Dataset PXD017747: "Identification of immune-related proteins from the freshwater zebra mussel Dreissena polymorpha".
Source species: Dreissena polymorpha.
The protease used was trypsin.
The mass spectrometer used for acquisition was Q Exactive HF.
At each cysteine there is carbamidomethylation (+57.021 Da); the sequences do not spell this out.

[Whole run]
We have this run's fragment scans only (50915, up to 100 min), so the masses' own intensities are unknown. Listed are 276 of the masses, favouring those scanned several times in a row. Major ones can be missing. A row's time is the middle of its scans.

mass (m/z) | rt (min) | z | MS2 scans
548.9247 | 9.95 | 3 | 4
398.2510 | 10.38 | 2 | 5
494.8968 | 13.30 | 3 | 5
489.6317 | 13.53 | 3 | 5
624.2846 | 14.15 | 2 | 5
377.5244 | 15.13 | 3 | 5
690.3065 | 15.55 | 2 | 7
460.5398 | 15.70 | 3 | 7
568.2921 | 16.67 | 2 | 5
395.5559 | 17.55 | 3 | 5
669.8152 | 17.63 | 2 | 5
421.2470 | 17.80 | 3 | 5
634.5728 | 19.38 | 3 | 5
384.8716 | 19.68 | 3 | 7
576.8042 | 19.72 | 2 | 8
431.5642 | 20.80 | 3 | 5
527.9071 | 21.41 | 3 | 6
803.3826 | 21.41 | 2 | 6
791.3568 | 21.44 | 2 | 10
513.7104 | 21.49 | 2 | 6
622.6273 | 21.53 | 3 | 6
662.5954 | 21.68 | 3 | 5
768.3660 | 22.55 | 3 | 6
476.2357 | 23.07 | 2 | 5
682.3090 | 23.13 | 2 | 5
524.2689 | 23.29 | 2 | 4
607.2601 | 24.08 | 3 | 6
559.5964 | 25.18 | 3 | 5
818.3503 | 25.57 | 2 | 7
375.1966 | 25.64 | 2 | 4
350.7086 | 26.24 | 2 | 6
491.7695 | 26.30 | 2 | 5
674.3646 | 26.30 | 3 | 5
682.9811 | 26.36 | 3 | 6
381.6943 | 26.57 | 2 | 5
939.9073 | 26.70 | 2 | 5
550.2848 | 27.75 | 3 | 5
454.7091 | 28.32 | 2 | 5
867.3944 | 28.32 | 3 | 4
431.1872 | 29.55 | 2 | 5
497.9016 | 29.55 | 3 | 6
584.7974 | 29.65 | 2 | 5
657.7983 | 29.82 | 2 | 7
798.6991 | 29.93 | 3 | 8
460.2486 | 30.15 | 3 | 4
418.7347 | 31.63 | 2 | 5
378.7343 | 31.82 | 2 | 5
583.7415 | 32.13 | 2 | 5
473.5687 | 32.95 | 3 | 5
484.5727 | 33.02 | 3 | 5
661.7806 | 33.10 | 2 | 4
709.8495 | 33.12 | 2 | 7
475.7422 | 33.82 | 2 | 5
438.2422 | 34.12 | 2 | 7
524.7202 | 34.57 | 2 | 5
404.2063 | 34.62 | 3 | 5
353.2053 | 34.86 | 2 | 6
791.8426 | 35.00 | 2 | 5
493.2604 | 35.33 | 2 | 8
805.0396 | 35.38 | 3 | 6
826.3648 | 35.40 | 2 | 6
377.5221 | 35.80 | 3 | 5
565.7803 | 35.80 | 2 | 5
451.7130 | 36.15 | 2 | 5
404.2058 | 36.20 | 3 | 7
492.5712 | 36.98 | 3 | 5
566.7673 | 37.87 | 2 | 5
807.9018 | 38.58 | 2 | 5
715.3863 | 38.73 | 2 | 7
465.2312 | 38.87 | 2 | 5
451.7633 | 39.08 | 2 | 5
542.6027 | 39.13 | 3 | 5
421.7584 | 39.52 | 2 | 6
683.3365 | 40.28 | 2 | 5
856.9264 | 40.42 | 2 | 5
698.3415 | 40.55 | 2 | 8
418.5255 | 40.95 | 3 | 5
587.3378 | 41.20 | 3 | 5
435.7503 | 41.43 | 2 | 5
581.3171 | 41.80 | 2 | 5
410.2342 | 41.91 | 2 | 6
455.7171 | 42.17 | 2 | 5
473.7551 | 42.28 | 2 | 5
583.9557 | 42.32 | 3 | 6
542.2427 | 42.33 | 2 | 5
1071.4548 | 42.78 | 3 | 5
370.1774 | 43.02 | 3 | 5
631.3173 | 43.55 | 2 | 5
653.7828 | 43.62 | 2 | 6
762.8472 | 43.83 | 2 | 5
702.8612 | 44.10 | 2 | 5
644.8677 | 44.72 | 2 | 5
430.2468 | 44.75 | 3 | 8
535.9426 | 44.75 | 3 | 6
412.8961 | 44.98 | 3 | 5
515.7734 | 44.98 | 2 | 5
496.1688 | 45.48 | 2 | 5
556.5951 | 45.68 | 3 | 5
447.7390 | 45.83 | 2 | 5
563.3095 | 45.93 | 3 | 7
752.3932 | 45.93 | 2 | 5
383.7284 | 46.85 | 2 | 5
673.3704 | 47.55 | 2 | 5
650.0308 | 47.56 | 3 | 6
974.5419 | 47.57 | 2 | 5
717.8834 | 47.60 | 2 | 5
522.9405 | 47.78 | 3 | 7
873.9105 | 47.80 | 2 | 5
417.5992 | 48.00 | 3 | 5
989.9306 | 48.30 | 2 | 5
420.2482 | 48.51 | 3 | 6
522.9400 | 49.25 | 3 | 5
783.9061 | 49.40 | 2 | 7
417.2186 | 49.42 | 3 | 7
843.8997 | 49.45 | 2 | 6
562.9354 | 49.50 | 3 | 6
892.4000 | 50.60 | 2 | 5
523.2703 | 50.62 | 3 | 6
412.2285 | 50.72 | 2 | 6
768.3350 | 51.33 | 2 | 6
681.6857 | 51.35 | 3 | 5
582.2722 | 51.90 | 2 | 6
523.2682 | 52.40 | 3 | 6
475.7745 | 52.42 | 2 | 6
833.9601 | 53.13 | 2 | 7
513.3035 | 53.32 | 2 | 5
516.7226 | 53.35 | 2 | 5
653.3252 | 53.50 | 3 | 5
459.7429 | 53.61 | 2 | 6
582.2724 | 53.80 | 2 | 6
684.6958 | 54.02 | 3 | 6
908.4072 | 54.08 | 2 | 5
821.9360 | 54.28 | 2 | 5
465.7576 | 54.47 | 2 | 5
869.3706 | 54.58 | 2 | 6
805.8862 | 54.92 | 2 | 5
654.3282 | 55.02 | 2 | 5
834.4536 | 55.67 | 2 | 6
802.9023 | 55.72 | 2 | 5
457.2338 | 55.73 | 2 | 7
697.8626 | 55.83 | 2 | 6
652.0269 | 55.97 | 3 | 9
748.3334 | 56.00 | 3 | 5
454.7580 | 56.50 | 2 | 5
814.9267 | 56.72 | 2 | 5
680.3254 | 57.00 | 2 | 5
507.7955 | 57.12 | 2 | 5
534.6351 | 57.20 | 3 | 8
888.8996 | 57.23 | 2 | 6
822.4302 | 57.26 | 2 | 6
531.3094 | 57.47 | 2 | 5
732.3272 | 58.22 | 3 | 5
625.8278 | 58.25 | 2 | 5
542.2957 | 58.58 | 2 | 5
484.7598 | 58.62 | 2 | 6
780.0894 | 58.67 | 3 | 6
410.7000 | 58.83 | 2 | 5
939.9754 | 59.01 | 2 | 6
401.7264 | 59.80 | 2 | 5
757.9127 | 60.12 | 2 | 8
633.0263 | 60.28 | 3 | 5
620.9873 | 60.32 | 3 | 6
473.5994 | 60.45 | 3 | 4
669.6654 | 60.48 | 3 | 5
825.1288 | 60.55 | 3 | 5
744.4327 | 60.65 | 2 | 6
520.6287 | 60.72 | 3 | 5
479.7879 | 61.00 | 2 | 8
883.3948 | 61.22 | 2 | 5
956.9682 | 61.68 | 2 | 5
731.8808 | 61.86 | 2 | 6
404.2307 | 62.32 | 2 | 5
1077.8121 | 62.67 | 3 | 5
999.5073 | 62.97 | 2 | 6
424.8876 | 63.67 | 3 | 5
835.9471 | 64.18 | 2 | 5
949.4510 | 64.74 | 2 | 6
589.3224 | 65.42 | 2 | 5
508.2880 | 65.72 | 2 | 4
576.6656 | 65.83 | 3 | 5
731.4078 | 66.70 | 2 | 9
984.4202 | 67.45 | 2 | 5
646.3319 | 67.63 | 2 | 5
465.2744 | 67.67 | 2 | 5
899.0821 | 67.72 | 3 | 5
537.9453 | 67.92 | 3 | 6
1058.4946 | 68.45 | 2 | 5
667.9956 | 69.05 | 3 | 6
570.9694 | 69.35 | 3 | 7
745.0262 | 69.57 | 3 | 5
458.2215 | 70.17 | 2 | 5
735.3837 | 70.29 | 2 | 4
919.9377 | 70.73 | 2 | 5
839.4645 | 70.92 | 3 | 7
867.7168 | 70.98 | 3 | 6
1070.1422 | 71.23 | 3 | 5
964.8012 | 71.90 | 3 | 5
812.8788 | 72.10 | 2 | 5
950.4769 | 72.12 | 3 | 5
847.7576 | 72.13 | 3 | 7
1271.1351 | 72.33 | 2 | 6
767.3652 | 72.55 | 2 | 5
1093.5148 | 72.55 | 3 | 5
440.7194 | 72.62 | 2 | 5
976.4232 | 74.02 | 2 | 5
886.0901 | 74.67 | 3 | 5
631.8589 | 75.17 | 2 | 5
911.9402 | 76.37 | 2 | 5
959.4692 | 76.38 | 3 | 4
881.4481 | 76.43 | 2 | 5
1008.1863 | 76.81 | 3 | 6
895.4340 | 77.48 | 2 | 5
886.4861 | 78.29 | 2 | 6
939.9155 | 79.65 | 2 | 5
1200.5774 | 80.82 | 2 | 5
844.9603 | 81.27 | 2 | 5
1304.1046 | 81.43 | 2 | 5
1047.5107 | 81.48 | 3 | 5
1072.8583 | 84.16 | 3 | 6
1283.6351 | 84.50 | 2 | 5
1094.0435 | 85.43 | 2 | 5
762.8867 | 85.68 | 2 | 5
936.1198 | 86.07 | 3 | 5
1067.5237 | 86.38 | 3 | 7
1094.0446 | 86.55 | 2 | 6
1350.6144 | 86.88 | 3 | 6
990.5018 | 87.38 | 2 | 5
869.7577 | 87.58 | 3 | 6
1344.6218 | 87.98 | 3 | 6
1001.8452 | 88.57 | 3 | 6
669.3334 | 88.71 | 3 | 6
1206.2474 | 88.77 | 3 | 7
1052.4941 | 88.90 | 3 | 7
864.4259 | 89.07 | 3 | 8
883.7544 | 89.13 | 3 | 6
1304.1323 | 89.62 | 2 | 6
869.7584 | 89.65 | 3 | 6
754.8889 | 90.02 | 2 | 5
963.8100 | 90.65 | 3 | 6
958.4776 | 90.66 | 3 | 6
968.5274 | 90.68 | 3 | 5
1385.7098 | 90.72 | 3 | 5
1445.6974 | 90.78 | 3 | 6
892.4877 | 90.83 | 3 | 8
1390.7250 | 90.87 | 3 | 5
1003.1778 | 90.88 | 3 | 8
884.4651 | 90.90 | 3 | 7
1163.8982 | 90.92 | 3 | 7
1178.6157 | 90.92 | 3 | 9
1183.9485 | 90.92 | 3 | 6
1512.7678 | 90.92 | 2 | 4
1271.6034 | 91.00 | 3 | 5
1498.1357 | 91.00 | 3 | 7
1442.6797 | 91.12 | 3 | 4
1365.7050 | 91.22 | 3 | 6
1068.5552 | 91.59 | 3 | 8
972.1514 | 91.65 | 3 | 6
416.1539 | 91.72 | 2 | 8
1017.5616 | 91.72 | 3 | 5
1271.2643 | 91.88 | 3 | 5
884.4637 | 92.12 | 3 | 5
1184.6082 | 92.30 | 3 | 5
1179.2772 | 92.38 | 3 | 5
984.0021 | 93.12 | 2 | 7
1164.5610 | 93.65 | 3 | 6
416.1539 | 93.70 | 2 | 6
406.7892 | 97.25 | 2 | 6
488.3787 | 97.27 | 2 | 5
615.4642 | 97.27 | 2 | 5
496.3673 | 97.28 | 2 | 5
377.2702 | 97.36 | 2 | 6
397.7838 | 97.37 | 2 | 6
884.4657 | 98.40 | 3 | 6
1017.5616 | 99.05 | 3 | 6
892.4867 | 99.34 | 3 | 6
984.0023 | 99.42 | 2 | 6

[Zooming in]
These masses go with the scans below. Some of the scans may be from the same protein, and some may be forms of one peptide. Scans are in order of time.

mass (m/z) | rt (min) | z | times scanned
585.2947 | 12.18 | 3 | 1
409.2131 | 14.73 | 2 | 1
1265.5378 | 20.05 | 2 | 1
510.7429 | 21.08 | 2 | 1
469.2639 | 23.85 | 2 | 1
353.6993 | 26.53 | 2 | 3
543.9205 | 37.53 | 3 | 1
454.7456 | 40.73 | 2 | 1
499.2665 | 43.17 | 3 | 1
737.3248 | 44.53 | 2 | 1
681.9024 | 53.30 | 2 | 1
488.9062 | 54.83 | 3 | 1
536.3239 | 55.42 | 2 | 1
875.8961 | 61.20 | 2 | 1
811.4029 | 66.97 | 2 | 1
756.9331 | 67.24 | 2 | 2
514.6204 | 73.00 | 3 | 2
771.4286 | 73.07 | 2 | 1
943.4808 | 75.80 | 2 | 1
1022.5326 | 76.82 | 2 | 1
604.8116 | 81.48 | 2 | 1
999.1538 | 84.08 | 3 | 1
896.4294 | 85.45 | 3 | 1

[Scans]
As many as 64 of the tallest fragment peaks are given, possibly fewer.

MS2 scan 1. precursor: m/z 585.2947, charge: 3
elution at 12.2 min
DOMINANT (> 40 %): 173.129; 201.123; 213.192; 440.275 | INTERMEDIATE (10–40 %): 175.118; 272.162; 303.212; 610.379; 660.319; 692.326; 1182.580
ID: TVAVHSEADSM[Oxidation]AVHKR [fairly high]
From: Propionyl-CoA carboxylase alpha chain, mitochondrial (DPMN_138067, A0A9D4JEA1)
Annotated peaks:
a(2): 173.129
y(1): 175.118
b(2): 201.123
b(3): 272.162
y(2): 303.212
y(3): 440.275
y(5): 610.379
y(12)++: 692.326
y(11)-CH4SO: 1182.580

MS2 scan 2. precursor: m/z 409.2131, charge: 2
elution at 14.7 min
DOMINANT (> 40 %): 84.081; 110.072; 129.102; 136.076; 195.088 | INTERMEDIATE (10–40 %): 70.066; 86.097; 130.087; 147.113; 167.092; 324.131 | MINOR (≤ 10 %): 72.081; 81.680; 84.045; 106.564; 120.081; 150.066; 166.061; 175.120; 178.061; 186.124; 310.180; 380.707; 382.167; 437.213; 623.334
ID: GHELAYK [high]
From: Propionyl-CoA carboxylase alpha chain, mitochondrial (DPMN_138067, A0A9D4JEA1)
Annotated peaks:
imm. E-H2O: 84.045
imm. K-NH3: 84.081
imm. L/I: 86.097
imm. H: 110.072
y(1)-H2O: 129.102
y(1)-NH3: 130.087
imm. Y: 136.076
y(1): 147.113
a(2): 167.092
b(2): 195.088
y(2): 310.180
b(3): 324.131
y(6)++: 380.707
b(4): 437.213
y(5): 623.334

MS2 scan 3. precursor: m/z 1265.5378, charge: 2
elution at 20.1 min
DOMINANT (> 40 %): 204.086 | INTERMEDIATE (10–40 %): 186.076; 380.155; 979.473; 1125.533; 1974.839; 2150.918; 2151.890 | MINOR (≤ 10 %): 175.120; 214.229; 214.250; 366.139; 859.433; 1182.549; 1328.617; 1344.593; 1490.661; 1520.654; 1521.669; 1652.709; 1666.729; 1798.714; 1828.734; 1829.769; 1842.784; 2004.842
ID: none found

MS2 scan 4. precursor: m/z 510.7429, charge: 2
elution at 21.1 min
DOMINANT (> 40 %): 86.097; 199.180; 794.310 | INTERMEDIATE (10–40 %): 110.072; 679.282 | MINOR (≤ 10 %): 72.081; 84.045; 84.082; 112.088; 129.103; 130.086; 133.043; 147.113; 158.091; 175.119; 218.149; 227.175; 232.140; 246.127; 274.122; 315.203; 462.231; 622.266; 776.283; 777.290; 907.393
ID: IIDGCTEGR [high]
From: Uncharacterized protein (DPMN_186528, A0A9D4DNF8)
Annotated peaks:
imm. E-H2O: 84.045
imm. L/I: 86.097
imm. R-NH3: 112.088
imm. C(cam): 133.043
y(1)-NH3: 158.091
y(1): 175.119
a(2): 199.180
b(2): 227.175
y(2): 232.140
y(4): 462.231
y(5): 622.266
y(6): 679.282
y(7)-NH3: 777.290
y(7): 794.310
y(8): 907.393

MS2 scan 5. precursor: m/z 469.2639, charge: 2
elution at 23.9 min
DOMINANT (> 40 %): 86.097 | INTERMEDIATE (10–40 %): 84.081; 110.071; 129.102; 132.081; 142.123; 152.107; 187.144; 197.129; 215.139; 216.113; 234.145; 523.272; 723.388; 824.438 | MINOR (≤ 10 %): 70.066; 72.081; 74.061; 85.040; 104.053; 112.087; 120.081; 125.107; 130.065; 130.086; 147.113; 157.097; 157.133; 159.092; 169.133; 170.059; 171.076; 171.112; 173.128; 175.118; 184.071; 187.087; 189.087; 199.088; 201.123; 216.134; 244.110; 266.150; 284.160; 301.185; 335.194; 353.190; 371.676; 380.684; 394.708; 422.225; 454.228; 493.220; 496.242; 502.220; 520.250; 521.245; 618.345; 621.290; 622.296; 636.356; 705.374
ID: LTSLTSTSK [high]
From: Uncharacterized protein (DPMN_186528, A0A9D4DNF8)
Annotated peaks:
imm. T: 74.061
imm. K-NH3: 84.081
imm. L/I: 86.097
y(1)-H2O: 129.102
y(1)-NH3: 130.086
y(1): 147.113
internal TS-H2O: 171.076
internal SL-CO: 173.128
a(2): 187.144
internal TS: 189.087
b(2)-H2O: 197.129
internal SL: 201.123
b(2): 215.139
y(2)-H2O: 216.134
y(2): 234.145
b(3)-H2O: 284.160
y(3): 335.194
y(7)-H2O++: 353.190
y(4): 422.225
y(5): 523.272
y(6)-H2O: 618.345
y(6): 636.356
y(7)-H2O: 705.374
y(7): 723.388
y(8): 824.438

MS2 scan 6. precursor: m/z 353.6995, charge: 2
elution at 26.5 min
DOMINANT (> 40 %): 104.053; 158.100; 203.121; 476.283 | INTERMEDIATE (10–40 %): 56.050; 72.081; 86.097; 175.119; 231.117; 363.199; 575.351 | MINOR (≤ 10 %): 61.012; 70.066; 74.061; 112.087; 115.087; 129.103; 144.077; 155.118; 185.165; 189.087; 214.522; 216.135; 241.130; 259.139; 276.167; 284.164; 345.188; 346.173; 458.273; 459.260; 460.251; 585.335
ID: none found

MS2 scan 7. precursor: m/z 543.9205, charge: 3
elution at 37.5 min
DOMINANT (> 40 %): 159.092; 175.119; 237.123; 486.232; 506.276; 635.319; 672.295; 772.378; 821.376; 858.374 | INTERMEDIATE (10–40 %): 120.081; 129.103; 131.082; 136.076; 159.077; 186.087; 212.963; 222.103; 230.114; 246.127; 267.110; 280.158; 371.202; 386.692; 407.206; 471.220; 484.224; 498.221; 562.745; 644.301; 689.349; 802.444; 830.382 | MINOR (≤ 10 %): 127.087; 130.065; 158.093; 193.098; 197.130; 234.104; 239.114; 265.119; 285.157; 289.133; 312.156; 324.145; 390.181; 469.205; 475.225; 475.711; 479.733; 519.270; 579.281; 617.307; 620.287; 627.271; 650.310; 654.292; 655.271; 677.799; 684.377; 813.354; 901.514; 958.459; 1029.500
ID: RVDDGEWHEVTMR [high]
From: Uncharacterized protein (DPMN_186528, A0A9D4DNF8)
Annotated peaks:
y(1)-NH3: 158.093
imm. W: 159.092
y(1): 175.119
internal HE-CO: 239.114
internal HE: 267.110
y(2)-NH3: 289.133
internal WH: 324.145
b(3): 371.202
y(6)++: 386.692
y(3)-NH3: 390.181
y(3): 407.206
b(4)-NH3: 469.205
y(7)-NH3++: 471.220
y(7)++: 479.733
b(4): 486.232
b(8)++: 498.221
y(4): 506.276
b(9)++: 562.745
y(5)-H2O: 617.307
y(5): 635.319
a(6): 644.301
b(6)-NH3: 655.271
b(6): 672.295
y(6): 772.378
a(7): 830.382
b(7): 858.374
y(7): 958.459

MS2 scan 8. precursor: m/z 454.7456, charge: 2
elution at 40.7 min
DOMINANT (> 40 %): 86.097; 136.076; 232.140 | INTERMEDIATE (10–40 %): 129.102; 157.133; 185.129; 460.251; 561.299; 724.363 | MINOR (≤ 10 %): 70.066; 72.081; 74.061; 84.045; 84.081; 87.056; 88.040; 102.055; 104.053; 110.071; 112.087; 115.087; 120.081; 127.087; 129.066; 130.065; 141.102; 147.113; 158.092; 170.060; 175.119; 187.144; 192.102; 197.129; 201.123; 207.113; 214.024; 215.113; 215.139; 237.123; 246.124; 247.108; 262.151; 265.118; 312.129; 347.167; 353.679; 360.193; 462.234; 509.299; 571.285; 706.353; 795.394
ID: LAYTIDGR [high]
From: Uncharacterized protein (DPMN_186528, A0A9D4DNF8)
Annotated peaks:
imm. T: 74.061
imm. L/I: 86.097
imm. D: 88.040
imm. R-NH3: 112.087
imm. Y: 136.076
a(2): 157.133
y(1)-NH3: 158.092
y(1): 175.119
b(2): 185.129
internal TI-CO: 187.144
internal TI-H2O: 197.129
y(2)-NH3: 215.113
internal TI: 215.139
y(2): 232.140
internal YT-CO: 237.123
internal YT-H2O: 247.108
internal YT: 265.118
y(3): 347.167
y(6)-H2O++: 353.679
y(4): 460.251
y(5): 561.299
y(6)-H2O: 706.353
y(6): 724.363
y(7): 795.394

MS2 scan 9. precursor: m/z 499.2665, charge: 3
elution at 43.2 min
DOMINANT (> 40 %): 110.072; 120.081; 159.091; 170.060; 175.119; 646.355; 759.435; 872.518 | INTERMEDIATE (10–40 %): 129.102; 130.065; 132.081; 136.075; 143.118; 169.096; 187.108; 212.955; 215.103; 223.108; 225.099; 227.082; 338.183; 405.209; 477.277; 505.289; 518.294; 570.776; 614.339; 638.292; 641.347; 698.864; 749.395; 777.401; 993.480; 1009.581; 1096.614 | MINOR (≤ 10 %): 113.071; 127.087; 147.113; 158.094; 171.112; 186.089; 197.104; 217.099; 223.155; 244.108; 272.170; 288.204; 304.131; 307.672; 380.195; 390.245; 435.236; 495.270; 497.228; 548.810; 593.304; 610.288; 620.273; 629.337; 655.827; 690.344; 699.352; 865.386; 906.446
ID: VDGQSHLIQLTER [high]
From: Propionyl-CoA carboxylase alpha chain, mitochondrial (DPMN_138067, A0A9D4JEA1)
Annotated peaks:
imm. H: 110.072
y(1)-NH3: 158.094
y(1): 175.119
internal GQ: 186.089
a(2): 187.108
internal SH-CO: 197.104
b(2): 215.103
internal SH: 225.099
b(6)-NH3++: 304.131
internal SHL: 338.183
y(3): 405.209
y(8)++: 505.289
y(4): 518.294
y(9)++: 548.810
y(11)++: 641.347
y(5): 646.355
y(12)-NH3++: 690.344
y(12)++: 698.864
y(6): 759.435
y(7): 872.518
y(8): 1009.581
y(9): 1096.614
Likely interfering peptide: WGLFSEYHSSRK/3 at m/z 499.58, with y(1) 147.113, b(2) 244.108, y(3) 390.245, y(4) 477.277, y(5) 614.339, y(6) 777.401, y(7) 906.446, y(8) 993.480

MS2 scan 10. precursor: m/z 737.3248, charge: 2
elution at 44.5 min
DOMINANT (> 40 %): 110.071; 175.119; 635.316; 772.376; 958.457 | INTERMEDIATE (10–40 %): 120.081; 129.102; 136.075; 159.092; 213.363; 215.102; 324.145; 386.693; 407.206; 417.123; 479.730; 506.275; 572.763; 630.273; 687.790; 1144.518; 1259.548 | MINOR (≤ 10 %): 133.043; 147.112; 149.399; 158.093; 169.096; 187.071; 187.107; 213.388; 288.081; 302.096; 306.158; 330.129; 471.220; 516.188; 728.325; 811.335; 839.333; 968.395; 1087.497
Against scan 7, the neutral mass is about 156.10 Da lighter. Recurring here: that scan's y(1), y(3), y(4), y(5), y(6), y(6)++, y(7) and y(7)++. Shifted by that mass: that scan's b(3) to 215.102 (b(2) here), b(4) to 330.129 (b(3) here), b(6) to 516.188 (b(5) here).
ID: VDDGEWHEVTMR [high]
From: Uncharacterized protein (DPMN_186528, A0A9D4DNF8)
Annotated peaks:
imm. H: 110.071
y(1)-NH3: 158.093
imm. W: 159.092
y(1): 175.119
internal GE: 187.071
a(2): 187.107
b(2): 215.102
internal DDG: 288.081
internal DGE: 302.096
y(2): 306.158
internal WH: 324.145
b(3): 330.129
y(6)++: 386.693
y(3): 407.206
internal DDGE: 417.123
y(7)-NH3++: 471.220
y(7)++: 479.730
y(4): 506.275
b(5): 516.188
y(9)++: 572.763
y(10)++: 630.273
y(5): 635.316
y(11)++: 687.790
precursor-H2O++: 728.325
y(6): 772.376
a(7): 811.335
b(7): 839.333
y(7): 958.457
y(8): 1087.497
y(9): 1144.518
y(10): 1259.548

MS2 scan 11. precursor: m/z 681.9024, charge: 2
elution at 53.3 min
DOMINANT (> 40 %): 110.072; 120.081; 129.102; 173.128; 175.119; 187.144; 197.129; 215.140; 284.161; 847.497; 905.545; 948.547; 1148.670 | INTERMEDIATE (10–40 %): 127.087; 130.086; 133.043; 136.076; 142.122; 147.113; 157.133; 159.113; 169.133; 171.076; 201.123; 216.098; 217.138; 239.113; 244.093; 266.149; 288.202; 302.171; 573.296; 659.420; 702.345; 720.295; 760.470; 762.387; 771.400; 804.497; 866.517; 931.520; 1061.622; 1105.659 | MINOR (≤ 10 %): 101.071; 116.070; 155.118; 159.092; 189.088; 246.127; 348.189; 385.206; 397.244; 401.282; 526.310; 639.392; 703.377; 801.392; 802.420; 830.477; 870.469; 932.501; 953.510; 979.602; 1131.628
Compared with scan 5, this peptide measures about 425.28 Da heavier. Shared peaks include scan 5's b(2). Shifted by that mass: that scan's y(2) to 659.420 (y(5) here), y(3) to 760.470 (y(6) here), y(4) to 847.497 (y(7) here), y(5) to 948.547 (y(8) here), y(6) to 1061.622 (y(9) here).
ID: LTSLTSTSK[Carbamyl]IIR [fairly high]
From: Uncharacterized protein (DPMN_186528, A0A9D4DNF8)
Annotated peaks:
internal TS-H2O: 171.076
internal SL-CO: 173.128
y(1): 175.119
a(2): 187.144
internal TS: 189.088
b(2)-H2O: 197.129
internal SL: 201.123
b(2): 215.140
b(3)-H2O: 284.161
y(2): 288.202
b(3): 302.171
b(4)-H2O: 397.244
y(3): 401.282
y(5): 659.420
y(6): 760.470
y(7)-NH3: 830.477
y(7): 847.497
y(8)-NH3: 931.520
y(8): 948.547
y(9): 1061.622
y(10)-NH3: 1131.628
y(10): 1148.670

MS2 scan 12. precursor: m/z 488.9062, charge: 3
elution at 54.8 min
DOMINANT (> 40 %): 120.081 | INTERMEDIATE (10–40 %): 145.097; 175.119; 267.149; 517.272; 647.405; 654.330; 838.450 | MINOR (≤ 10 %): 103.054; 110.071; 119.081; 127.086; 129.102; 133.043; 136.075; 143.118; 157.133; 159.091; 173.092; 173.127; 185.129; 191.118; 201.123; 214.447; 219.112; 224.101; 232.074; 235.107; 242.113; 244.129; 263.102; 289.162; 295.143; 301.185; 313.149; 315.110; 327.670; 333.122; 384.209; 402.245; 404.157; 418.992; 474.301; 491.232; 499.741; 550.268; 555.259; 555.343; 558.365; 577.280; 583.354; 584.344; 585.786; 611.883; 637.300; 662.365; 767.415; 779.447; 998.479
ID: FFATCALHDLNR [high]
From: 2-aminomuconic semialdehyde dehydrogenase (DPMN_005712, A0A9D4MT96)
Annotated peaks:
imm. H: 110.071
imm. F: 120.081
imm. C(cam): 133.043
internal AT-CO: 145.097
internal AL-CO: 157.133
internal AT: 173.092
y(1): 175.119
internal AL: 185.129
internal FA-CO: 191.118
internal FA: 219.112
internal CA: 232.074
a(2): 267.149
y(2): 289.162
b(2): 295.143
internal ATC-H2O: 315.110
y(5)++: 327.670
internal ATC: 333.122
y(6)++: 384.209
y(3): 402.245
internal ATCA: 404.157
y(8)-NH3++: 491.232
y(8)++: 499.741
y(4): 517.272
y(9)++: 550.268
y(10)-NH3++: 577.280
y(10)++: 585.786
y(5)-NH3: 637.300
y(5): 654.330
y(6): 767.415
y(7): 838.450
y(8): 998.479

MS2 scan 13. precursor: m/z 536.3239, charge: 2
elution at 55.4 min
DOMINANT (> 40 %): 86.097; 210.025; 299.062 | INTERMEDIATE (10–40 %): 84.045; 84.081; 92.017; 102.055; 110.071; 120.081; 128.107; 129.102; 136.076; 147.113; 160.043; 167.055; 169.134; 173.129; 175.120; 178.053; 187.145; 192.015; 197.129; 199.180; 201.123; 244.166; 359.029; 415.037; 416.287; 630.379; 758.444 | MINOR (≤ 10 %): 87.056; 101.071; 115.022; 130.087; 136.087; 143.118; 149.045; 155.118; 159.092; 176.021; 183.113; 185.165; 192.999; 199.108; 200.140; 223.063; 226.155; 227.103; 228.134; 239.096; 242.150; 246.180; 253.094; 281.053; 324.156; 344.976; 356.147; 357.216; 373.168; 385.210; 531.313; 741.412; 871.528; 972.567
ID: VTIQVDGIVK [high]
From: Uncharacterized protein (DPMN_186528, A0A9D4DNF8)
Annotated peaks:
imm. Q-NH3: 84.045
imm. K-NH3: 84.081
imm. L/I: 86.097
imm. Q: 101.071
y(1)-H2O: 129.102
y(1)-NH3: 130.087
y(1): 147.113
a(2): 173.129
b(2)-H2O: 183.113
b(2): 201.123
y(2): 246.180
internal VDGI: 385.210
y(4): 416.287
y(5): 531.313
y(6): 630.379
y(7)-NH3: 741.412
y(7): 758.444
y(8): 871.528
y(9): 972.567

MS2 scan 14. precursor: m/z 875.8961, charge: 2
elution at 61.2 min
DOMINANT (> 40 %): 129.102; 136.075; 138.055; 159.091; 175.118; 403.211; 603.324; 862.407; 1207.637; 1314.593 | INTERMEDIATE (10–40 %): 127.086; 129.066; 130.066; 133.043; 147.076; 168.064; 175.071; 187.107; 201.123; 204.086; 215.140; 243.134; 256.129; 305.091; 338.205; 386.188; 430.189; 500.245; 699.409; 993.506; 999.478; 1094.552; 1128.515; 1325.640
ID: unknown

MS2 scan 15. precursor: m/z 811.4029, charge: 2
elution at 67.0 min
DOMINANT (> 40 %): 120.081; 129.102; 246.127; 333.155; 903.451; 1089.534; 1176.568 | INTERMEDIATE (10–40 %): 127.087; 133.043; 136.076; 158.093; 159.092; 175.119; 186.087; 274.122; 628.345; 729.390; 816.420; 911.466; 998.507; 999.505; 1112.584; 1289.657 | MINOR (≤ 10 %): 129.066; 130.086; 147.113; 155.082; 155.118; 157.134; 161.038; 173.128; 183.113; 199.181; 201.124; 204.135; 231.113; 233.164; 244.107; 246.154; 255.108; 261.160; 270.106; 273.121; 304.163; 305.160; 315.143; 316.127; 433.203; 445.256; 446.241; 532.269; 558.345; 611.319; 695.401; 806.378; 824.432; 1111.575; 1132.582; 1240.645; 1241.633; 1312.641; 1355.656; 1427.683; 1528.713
ID: NAFLSWSSTPVQER [high]
From: 2-aminomuconic semialdehyde dehydrogenase (DPMN_005712, A0A9D4MT96)
Annotated peaks:
imm. F: 120.081
a(2): 158.093
imm. W: 159.092
internal LS-CO: 173.128
y(1): 175.119
internal LS-H2O: 183.113
b(2): 186.087
internal LS: 201.124
internal FL-CO: 233.164
internal FL: 261.160
y(2): 304.163
a(3): 305.160
b(3)-H2O: 315.143
b(3)-NH3: 316.127
b(3): 333.155
b(4): 446.241
y(5)-NH3: 611.319
y(5): 628.345
y(6): 729.390
b(7): 806.378
y(7): 816.420
y(8): 903.451
y(9): 1089.534
y(10): 1176.568
y(11): 1289.657

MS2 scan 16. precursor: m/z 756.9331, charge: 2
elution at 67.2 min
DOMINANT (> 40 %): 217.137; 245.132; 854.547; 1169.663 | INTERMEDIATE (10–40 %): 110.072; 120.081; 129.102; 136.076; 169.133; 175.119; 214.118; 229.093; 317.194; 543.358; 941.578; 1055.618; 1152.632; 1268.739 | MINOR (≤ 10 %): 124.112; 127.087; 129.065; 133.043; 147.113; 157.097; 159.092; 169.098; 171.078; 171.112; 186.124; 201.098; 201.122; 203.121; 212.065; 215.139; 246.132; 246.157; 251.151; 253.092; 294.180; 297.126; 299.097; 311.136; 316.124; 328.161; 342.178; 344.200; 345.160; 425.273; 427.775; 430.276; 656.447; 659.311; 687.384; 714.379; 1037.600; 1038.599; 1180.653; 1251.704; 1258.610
ID: LMVNNSPTILIAAR [high]
From: Uncharacterized protein (DPMN_186528, A0A9D4DNF8)
Annotated peaks:
y(1): 175.119
internal VN-CO: 186.124
internal NN-CO: 201.098
internal VN: 214.118
internal TI: 215.139
a(2): 217.137
internal NN: 229.093
b(2): 245.132
y(2): 246.157
internal NNS: 316.124
y(3): 317.194
internal VNN: 328.161
b(3): 344.200
internal MVN: 345.160
internal PTIL: 425.273
y(8)++: 427.775
y(4): 430.276
y(5): 543.358
y(6): 656.447
b(6): 659.311
y(8): 854.547
y(9): 941.578
y(10)-H2O: 1037.600
y(10)-NH3: 1038.599
y(10): 1055.618
y(11)-NH3: 1152.632
y(11): 1169.663
y(12)-NH3: 1251.704
y(12): 1268.739

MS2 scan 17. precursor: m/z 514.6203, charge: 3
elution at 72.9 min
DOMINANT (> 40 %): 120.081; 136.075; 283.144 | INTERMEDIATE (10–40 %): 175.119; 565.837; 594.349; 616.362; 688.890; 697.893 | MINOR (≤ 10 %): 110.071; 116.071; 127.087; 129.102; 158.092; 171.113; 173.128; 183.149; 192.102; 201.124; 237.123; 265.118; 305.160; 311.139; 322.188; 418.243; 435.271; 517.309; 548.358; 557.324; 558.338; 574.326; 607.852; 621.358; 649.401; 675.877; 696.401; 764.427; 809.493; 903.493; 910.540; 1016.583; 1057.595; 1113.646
ID: FYTPLRDTLLFR [high]
From: Uncharacterized protein (DPMN_186528, A0A9D4DNF8)
Annotated peaks:
imm. F: 120.081
imm. Y: 136.075
y(1)-NH3: 158.092
y(1): 175.119
internal YT-CO: 237.123
internal YT: 265.118
a(2): 283.144
y(2)-NH3: 305.160
b(2): 311.139
y(2): 322.188
y(3)-NH3: 418.243
y(3): 435.271
y(8)++: 517.309
y(4): 548.358
y(9)-NH3++: 557.324
y(9)++: 565.837
y(10)-NH3++: 607.852
y(10)++: 616.362
y(5): 649.401
y(11)-H2O++: 688.890
internal PLRDTL: 696.401
y(11)++: 697.893
y(6): 764.427
y(8)-NH3: 1016.583
y(9)-NH3: 1113.646

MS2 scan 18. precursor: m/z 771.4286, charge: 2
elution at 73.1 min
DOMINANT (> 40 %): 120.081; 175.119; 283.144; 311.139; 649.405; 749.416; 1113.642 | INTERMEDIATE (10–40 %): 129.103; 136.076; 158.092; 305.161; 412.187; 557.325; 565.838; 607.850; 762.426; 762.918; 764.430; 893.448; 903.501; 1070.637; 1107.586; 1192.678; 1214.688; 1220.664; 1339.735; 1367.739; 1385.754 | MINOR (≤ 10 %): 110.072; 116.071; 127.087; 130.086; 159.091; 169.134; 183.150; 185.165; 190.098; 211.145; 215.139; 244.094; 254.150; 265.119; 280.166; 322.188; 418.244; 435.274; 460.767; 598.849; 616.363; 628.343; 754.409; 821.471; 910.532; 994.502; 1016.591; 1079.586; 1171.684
Same neutral mass as scan 17, in a different charge state and at about the same time. The peaks in common include scan 17's b(2), y(1), y(2), y(3), y(5), y(6), y(9)++ and y(10)++.
ID: FYTPLRDTLLFR [high]
From: Uncharacterized protein (DPMN_186528, A0A9D4DNF8)
Annotated peaks:
imm. F: 120.081
imm. Y: 136.076
y(1)-NH3: 158.092
y(1): 175.119
internal PL-CO: 183.150
internal PL: 211.145
internal TL: 215.139
internal YT: 265.119
a(2): 283.144
y(2)-NH3: 305.161
b(2): 311.139
y(2): 322.188
b(3): 412.187
y(3)-NH3: 418.244
y(3): 435.274
y(7)++: 460.767
y(9)-NH3++: 557.325
y(9)++: 565.838
y(10)-NH3++: 607.850
y(10)++: 616.363
y(5): 649.405
precursor-H2O++: 762.426
precursor-NH3++: 762.918
y(6): 764.430
b(7): 893.448
y(7)-NH3: 903.501
b(8): 994.502
y(8)-NH3: 1016.591
a(9): 1079.586
b(9): 1107.586
y(9)-NH3: 1113.642
a(10): 1192.678
y(10)-NH3: 1214.688
b(10): 1220.664
a(11): 1339.735
b(11): 1367.739

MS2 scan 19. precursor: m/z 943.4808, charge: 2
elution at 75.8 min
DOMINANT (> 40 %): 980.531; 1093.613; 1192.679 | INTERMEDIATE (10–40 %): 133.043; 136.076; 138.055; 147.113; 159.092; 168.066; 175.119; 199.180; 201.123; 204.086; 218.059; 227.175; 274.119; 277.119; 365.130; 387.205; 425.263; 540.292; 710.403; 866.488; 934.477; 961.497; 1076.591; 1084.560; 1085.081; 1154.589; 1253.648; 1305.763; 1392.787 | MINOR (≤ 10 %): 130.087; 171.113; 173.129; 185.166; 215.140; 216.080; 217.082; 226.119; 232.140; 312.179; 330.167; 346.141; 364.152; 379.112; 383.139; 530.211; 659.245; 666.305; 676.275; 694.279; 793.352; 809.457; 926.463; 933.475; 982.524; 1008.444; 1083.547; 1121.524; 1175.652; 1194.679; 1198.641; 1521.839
ID: GCFESLVINGVGIDLHR [high]
From: Uncharacterized protein (DPMN_186528, A0A9D4DNF8)
Annotated peaks:
imm. C(cam): 133.043
internal GI: 171.113
internal SL-CO: 173.129
y(1): 175.119
internal SL: 201.123
internal ES: 217.082
b(2): 218.059
internal FE: 277.119
y(2): 312.179
internal ESL: 330.167
internal FES-H2O: 346.141
internal FES: 364.152
b(3): 365.130
y(3): 425.263
y(4): 540.292
b(6)-H2O: 676.275
b(6): 694.279
y(6): 710.403
b(7): 793.352
y(7): 809.457
y(8): 866.488
precursor-H2O++: 934.477
y(9): 980.531
y(10)-NH3: 1076.591
y(10): 1093.613
y(11)-NH3: 1175.652
y(11): 1192.679
y(12): 1305.763
y(13): 1392.787
y(14): 1521.839

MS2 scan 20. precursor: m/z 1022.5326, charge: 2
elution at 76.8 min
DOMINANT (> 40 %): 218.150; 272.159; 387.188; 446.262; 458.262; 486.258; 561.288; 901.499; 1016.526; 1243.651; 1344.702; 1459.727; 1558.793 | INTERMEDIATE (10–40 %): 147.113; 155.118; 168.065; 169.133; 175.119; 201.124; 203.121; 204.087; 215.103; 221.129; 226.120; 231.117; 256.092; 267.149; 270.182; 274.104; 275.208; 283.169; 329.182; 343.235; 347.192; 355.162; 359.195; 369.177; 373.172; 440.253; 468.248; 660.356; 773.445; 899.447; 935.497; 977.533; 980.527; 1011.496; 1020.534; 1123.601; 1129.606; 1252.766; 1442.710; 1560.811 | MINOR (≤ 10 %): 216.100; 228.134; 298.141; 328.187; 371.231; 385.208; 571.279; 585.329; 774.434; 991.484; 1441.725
ID: VDTGLVDTNIDGALVDVEAK [fairly high]
From: Uncharacterized protein (DPMN_186528, A0A9D4DNF8)
Annotated peaks:
y(1): 147.113
y(2)-NH3: 201.124
b(2): 215.103
internal TN: 216.100
y(2): 218.150
internal NI: 228.134
internal DTG-H2O: 256.092
internal GLV: 270.182
internal TGL: 272.159
internal DTG: 274.104
b(3)-H2O: 298.141
internal LVD: 328.187
y(3)-H2O: 329.182
y(3): 347.192
b(4)-H2O: 355.162
internal TGLV: 371.231
b(4): 373.172
internal GLVD: 385.208
internal DTGL: 387.188
y(4): 446.262
a(5): 458.262
b(5)-H2O: 468.248
b(5): 486.258
y(5): 561.288
b(6): 585.329
y(6): 660.356
y(7): 773.445
y(9): 901.499
b(10)-NH3: 1011.496
y(10): 1016.526
y(11): 1129.606
y(12): 1243.651
y(13): 1344.702
y(14)-H2O: 1441.725
y(14)-NH3: 1442.710
y(14): 1459.727
y(15): 1558.793

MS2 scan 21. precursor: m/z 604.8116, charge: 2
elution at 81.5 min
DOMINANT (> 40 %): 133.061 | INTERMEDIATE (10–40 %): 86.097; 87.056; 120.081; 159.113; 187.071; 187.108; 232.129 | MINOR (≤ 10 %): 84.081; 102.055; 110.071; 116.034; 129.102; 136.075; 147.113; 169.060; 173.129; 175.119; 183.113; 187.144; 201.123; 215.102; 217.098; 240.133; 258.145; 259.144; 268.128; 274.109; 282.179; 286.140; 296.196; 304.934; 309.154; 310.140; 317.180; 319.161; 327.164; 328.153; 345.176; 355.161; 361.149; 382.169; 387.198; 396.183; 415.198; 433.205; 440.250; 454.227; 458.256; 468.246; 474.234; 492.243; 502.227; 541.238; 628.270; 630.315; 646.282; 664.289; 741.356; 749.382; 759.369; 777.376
ID: EGVFSGSLLSVN [high]
From: Uncharacterized protein (DPMN_186528, A0A9D4DNF8)
Annotated peaks:
imm. L/I: 86.097
imm. N: 87.056
a(1): 102.055
y(1)-NH3: 116.034
imm. F: 120.081
y(1): 133.061
internal SV-CO: 159.113
b(2)-H2O: 169.060
internal SL-CO: 173.129
internal SL-H2O: 183.113
b(2): 187.071
internal SV: 187.108
internal SL: 201.123
y(2)-NH3: 215.102
y(2): 232.129
a(3): 258.145
b(3)-H2O: 268.128
b(3): 286.140
y(3): 319.161
internal SGSL: 345.176
b(4)-H2O: 415.198
b(4): 433.205
b(5)-H2O: 502.227
b(7)-H2O: 646.282
b(7): 664.289
a(8): 749.382
b(8)-H2O: 759.369
b(8): 777.376

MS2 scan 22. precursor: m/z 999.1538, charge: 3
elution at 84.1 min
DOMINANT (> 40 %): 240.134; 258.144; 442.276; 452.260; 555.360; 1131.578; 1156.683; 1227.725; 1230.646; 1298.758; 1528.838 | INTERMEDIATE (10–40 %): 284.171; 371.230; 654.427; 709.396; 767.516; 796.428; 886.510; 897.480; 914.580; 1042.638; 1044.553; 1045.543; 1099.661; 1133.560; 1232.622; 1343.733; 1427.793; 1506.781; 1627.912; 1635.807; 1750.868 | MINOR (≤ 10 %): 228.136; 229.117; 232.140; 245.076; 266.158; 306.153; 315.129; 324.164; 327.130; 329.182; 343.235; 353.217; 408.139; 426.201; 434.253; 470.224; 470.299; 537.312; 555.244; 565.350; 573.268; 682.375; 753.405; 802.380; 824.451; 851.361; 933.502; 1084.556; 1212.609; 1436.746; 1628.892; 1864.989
ID: ASVANETEAQMLDEYIVSFTSGSIPAHK [high]
From: Dipeptidyl peptidase 3 (DPMN_086530, A0A9D4QVA4)
Annotated peaks:
internal LD: 229.117
b(3)-H2O: 240.134
internal DE: 245.076
b(3): 258.144
y(2): 284.171
internal PAH: 306.153
internal ANE: 315.129
b(4): 329.182
internal DEY: 408.139
b(5)-NH3: 426.201
y(4)-H2O: 434.253
y(4): 452.260
b(6)-NH3: 555.244
y(5): 565.350
y(7): 709.396
y(8): 796.428
y(9): 897.480
y(10): 1044.553
y(11): 1131.578
y(22)++: 1212.609
y(12): 1230.646
y(13): 1343.733
y(14): 1506.781
y(16): 1750.868
Likely interfering peptide: SVAIVTEAAGGGAFLVLPLGR/2 at m/z 999.58, with y(2) 232.140, b(4) 371.230, y(4) 442.276, b(5) 470.299, y(5) 555.360, y(6) 654.427, y(7) 767.516, y(8) 914.580, y(10) 1042.638, b(13) 1084.556, y(11) 1099.661, y(12) 1156.683, y(13) 1227.725, y(14) 1298.758, y(15) 1427.793, y(16) 1528.838, y(17) 1627.912

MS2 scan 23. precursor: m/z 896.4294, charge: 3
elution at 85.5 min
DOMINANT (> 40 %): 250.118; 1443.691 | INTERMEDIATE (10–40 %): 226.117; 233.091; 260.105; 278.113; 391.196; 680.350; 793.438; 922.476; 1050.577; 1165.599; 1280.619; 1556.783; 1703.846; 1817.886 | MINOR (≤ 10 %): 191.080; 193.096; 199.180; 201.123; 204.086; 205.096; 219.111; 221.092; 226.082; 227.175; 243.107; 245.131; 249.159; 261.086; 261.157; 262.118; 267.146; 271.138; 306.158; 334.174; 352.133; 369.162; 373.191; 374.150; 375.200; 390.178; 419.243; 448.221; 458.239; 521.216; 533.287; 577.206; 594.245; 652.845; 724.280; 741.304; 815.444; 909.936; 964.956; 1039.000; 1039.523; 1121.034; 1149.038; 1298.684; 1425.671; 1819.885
ID: NYIGYMQNFIYDDKEIFNLMR [high]
From: Uncharacterized protein (DPMN_186528, A0A9D4DNF8)
Annotated peaks:
internal GY-CO: 193.096
internal GY: 221.092
internal QN: 243.107
internal LM: 245.131
a(2): 250.118
b(2)-H2O: 260.105
b(2)-NH3: 261.086
internal FI: 261.157
internal NF: 262.118
y(4)++: 267.146
b(2): 278.113
y(2): 306.158
internal YIG: 334.174
internal GYM: 352.133
b(3)-H2O: 373.191
internal MQN: 374.150
internal NFI: 375.200
internal QNF: 390.178
b(3): 391.196
y(3): 419.243
b(4): 448.221
internal MQNF: 521.216
y(4): 533.287
y(5): 680.350
y(6): 793.438
y(7): 922.476
y(15)-NH3++: 964.956
y(16)++: 1039.000
y(8): 1050.577
y(18)++: 1149.038
y(9): 1165.599
y(10): 1280.619
y(11)-H2O: 1425.671
y(11): 1443.691
y(12): 1556.783
y(13): 1703.846
y(14): 1817.886

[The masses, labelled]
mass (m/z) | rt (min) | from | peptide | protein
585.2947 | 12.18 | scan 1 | TVAVHSEADSM[Oxidation]AVHKR | Propionyl-CoA carboxylase alpha chain, mitochondrial (A0A9D4JEA1)
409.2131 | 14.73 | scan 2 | GHELAYK | Propionyl-CoA carboxylase alpha chain, mitochondrial (A0A9D4JEA1)
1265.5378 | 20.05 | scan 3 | unknown | -
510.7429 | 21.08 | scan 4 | IIDGCTEGR | Uncharacterized protein (A0A9D4DNF8)
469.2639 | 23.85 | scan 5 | LTSLTSTSK | Uncharacterized protein (A0A9D4DNF8)
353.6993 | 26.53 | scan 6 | unknown | -
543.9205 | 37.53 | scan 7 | RVDDGEWHEVTMR | Uncharacterized protein (A0A9D4DNF8)
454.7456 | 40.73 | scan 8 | LAYTIDGR | Uncharacterized protein (A0A9D4DNF8)
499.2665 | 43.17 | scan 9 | VDGQSHLIQLTER | Propionyl-CoA carboxylase alpha chain, mitochondrial (A0A9D4JEA1)
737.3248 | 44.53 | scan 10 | VDDGEWHEVTMR | Uncharacterized protein (A0A9D4DNF8)
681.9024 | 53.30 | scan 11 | LTSLTSTSK[Carbamyl]IIR | Uncharacterized protein (A0A9D4DNF8)
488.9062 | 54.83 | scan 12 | FFATCALHDLNR | 2-aminomuconic semialdehyde dehydrogenase (A0A9D4MT96)
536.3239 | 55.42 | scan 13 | VTIQVDGIVK | Uncharacterized protein (A0A9D4DNF8)
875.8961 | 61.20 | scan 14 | unknown | -
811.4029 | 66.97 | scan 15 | NAFLSWSSTPVQER | 2-aminomuconic semialdehyde dehydrogenase (A0A9D4MT96)
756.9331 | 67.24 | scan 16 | LMVNNSPTILIAAR | Uncharacterized protein (A0A9D4DNF8)
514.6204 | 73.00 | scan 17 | FYTPLRDTLLFR | Uncharacterized protein (A0A9D4DNF8)
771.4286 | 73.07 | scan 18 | FYTPLRDTLLFR | Uncharacterized protein (A0A9D4DNF8)
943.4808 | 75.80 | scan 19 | GCFESLVINGVGIDLHR | Uncharacterized protein (A0A9D4DNF8)
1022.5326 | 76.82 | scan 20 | VDTGLVDTNIDGALVDVEAK | Uncharacterized protein (A0A9D4DNF8)
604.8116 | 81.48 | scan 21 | EGVFSGSLLSVN | Uncharacterized protein (A0A9D4DNF8)
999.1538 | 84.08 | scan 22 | ASVANETEAQMLDEYIVSFTSGSIPAHK | Dipeptidyl peptidase 3 (A0A9D4QVA4)
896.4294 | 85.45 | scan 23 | NYIGYMQNFIYDDKEIFNLMR | Uncharacterized protein (A0A9D4DNF8)

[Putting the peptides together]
- Scans 1, 2 and 9: 3 peptides of Propionyl-CoA carboxylase alpha chain, mitochondrial (DPMN_138067, A0A9D4JEA1). These scans cover residues 60-75, 350-356 and 578-590 of its 699 residues.
- Scans 4, 5, 7, 8, 10, 11, 13, 16, 17, 18, 19, 20, 21 and 23: 13 peptides of Uncharacterized protein (DPMN_186528, A0A9D4DNF8). These scans cover residues 31-42, 180-199, 331-343, 400-416, 502-513, 534-543, 610-630, 711-718, 821-829, 946-959 and 999-1010 of its 1010 residues.
- Scans 12 and 15: 2 peptides of 2-aminomuconic semialdehyde dehydrogenase (DPMN_005712, A0A9D4MT96). These scans cover residues 52-65 and 112-123 of its 482 residues.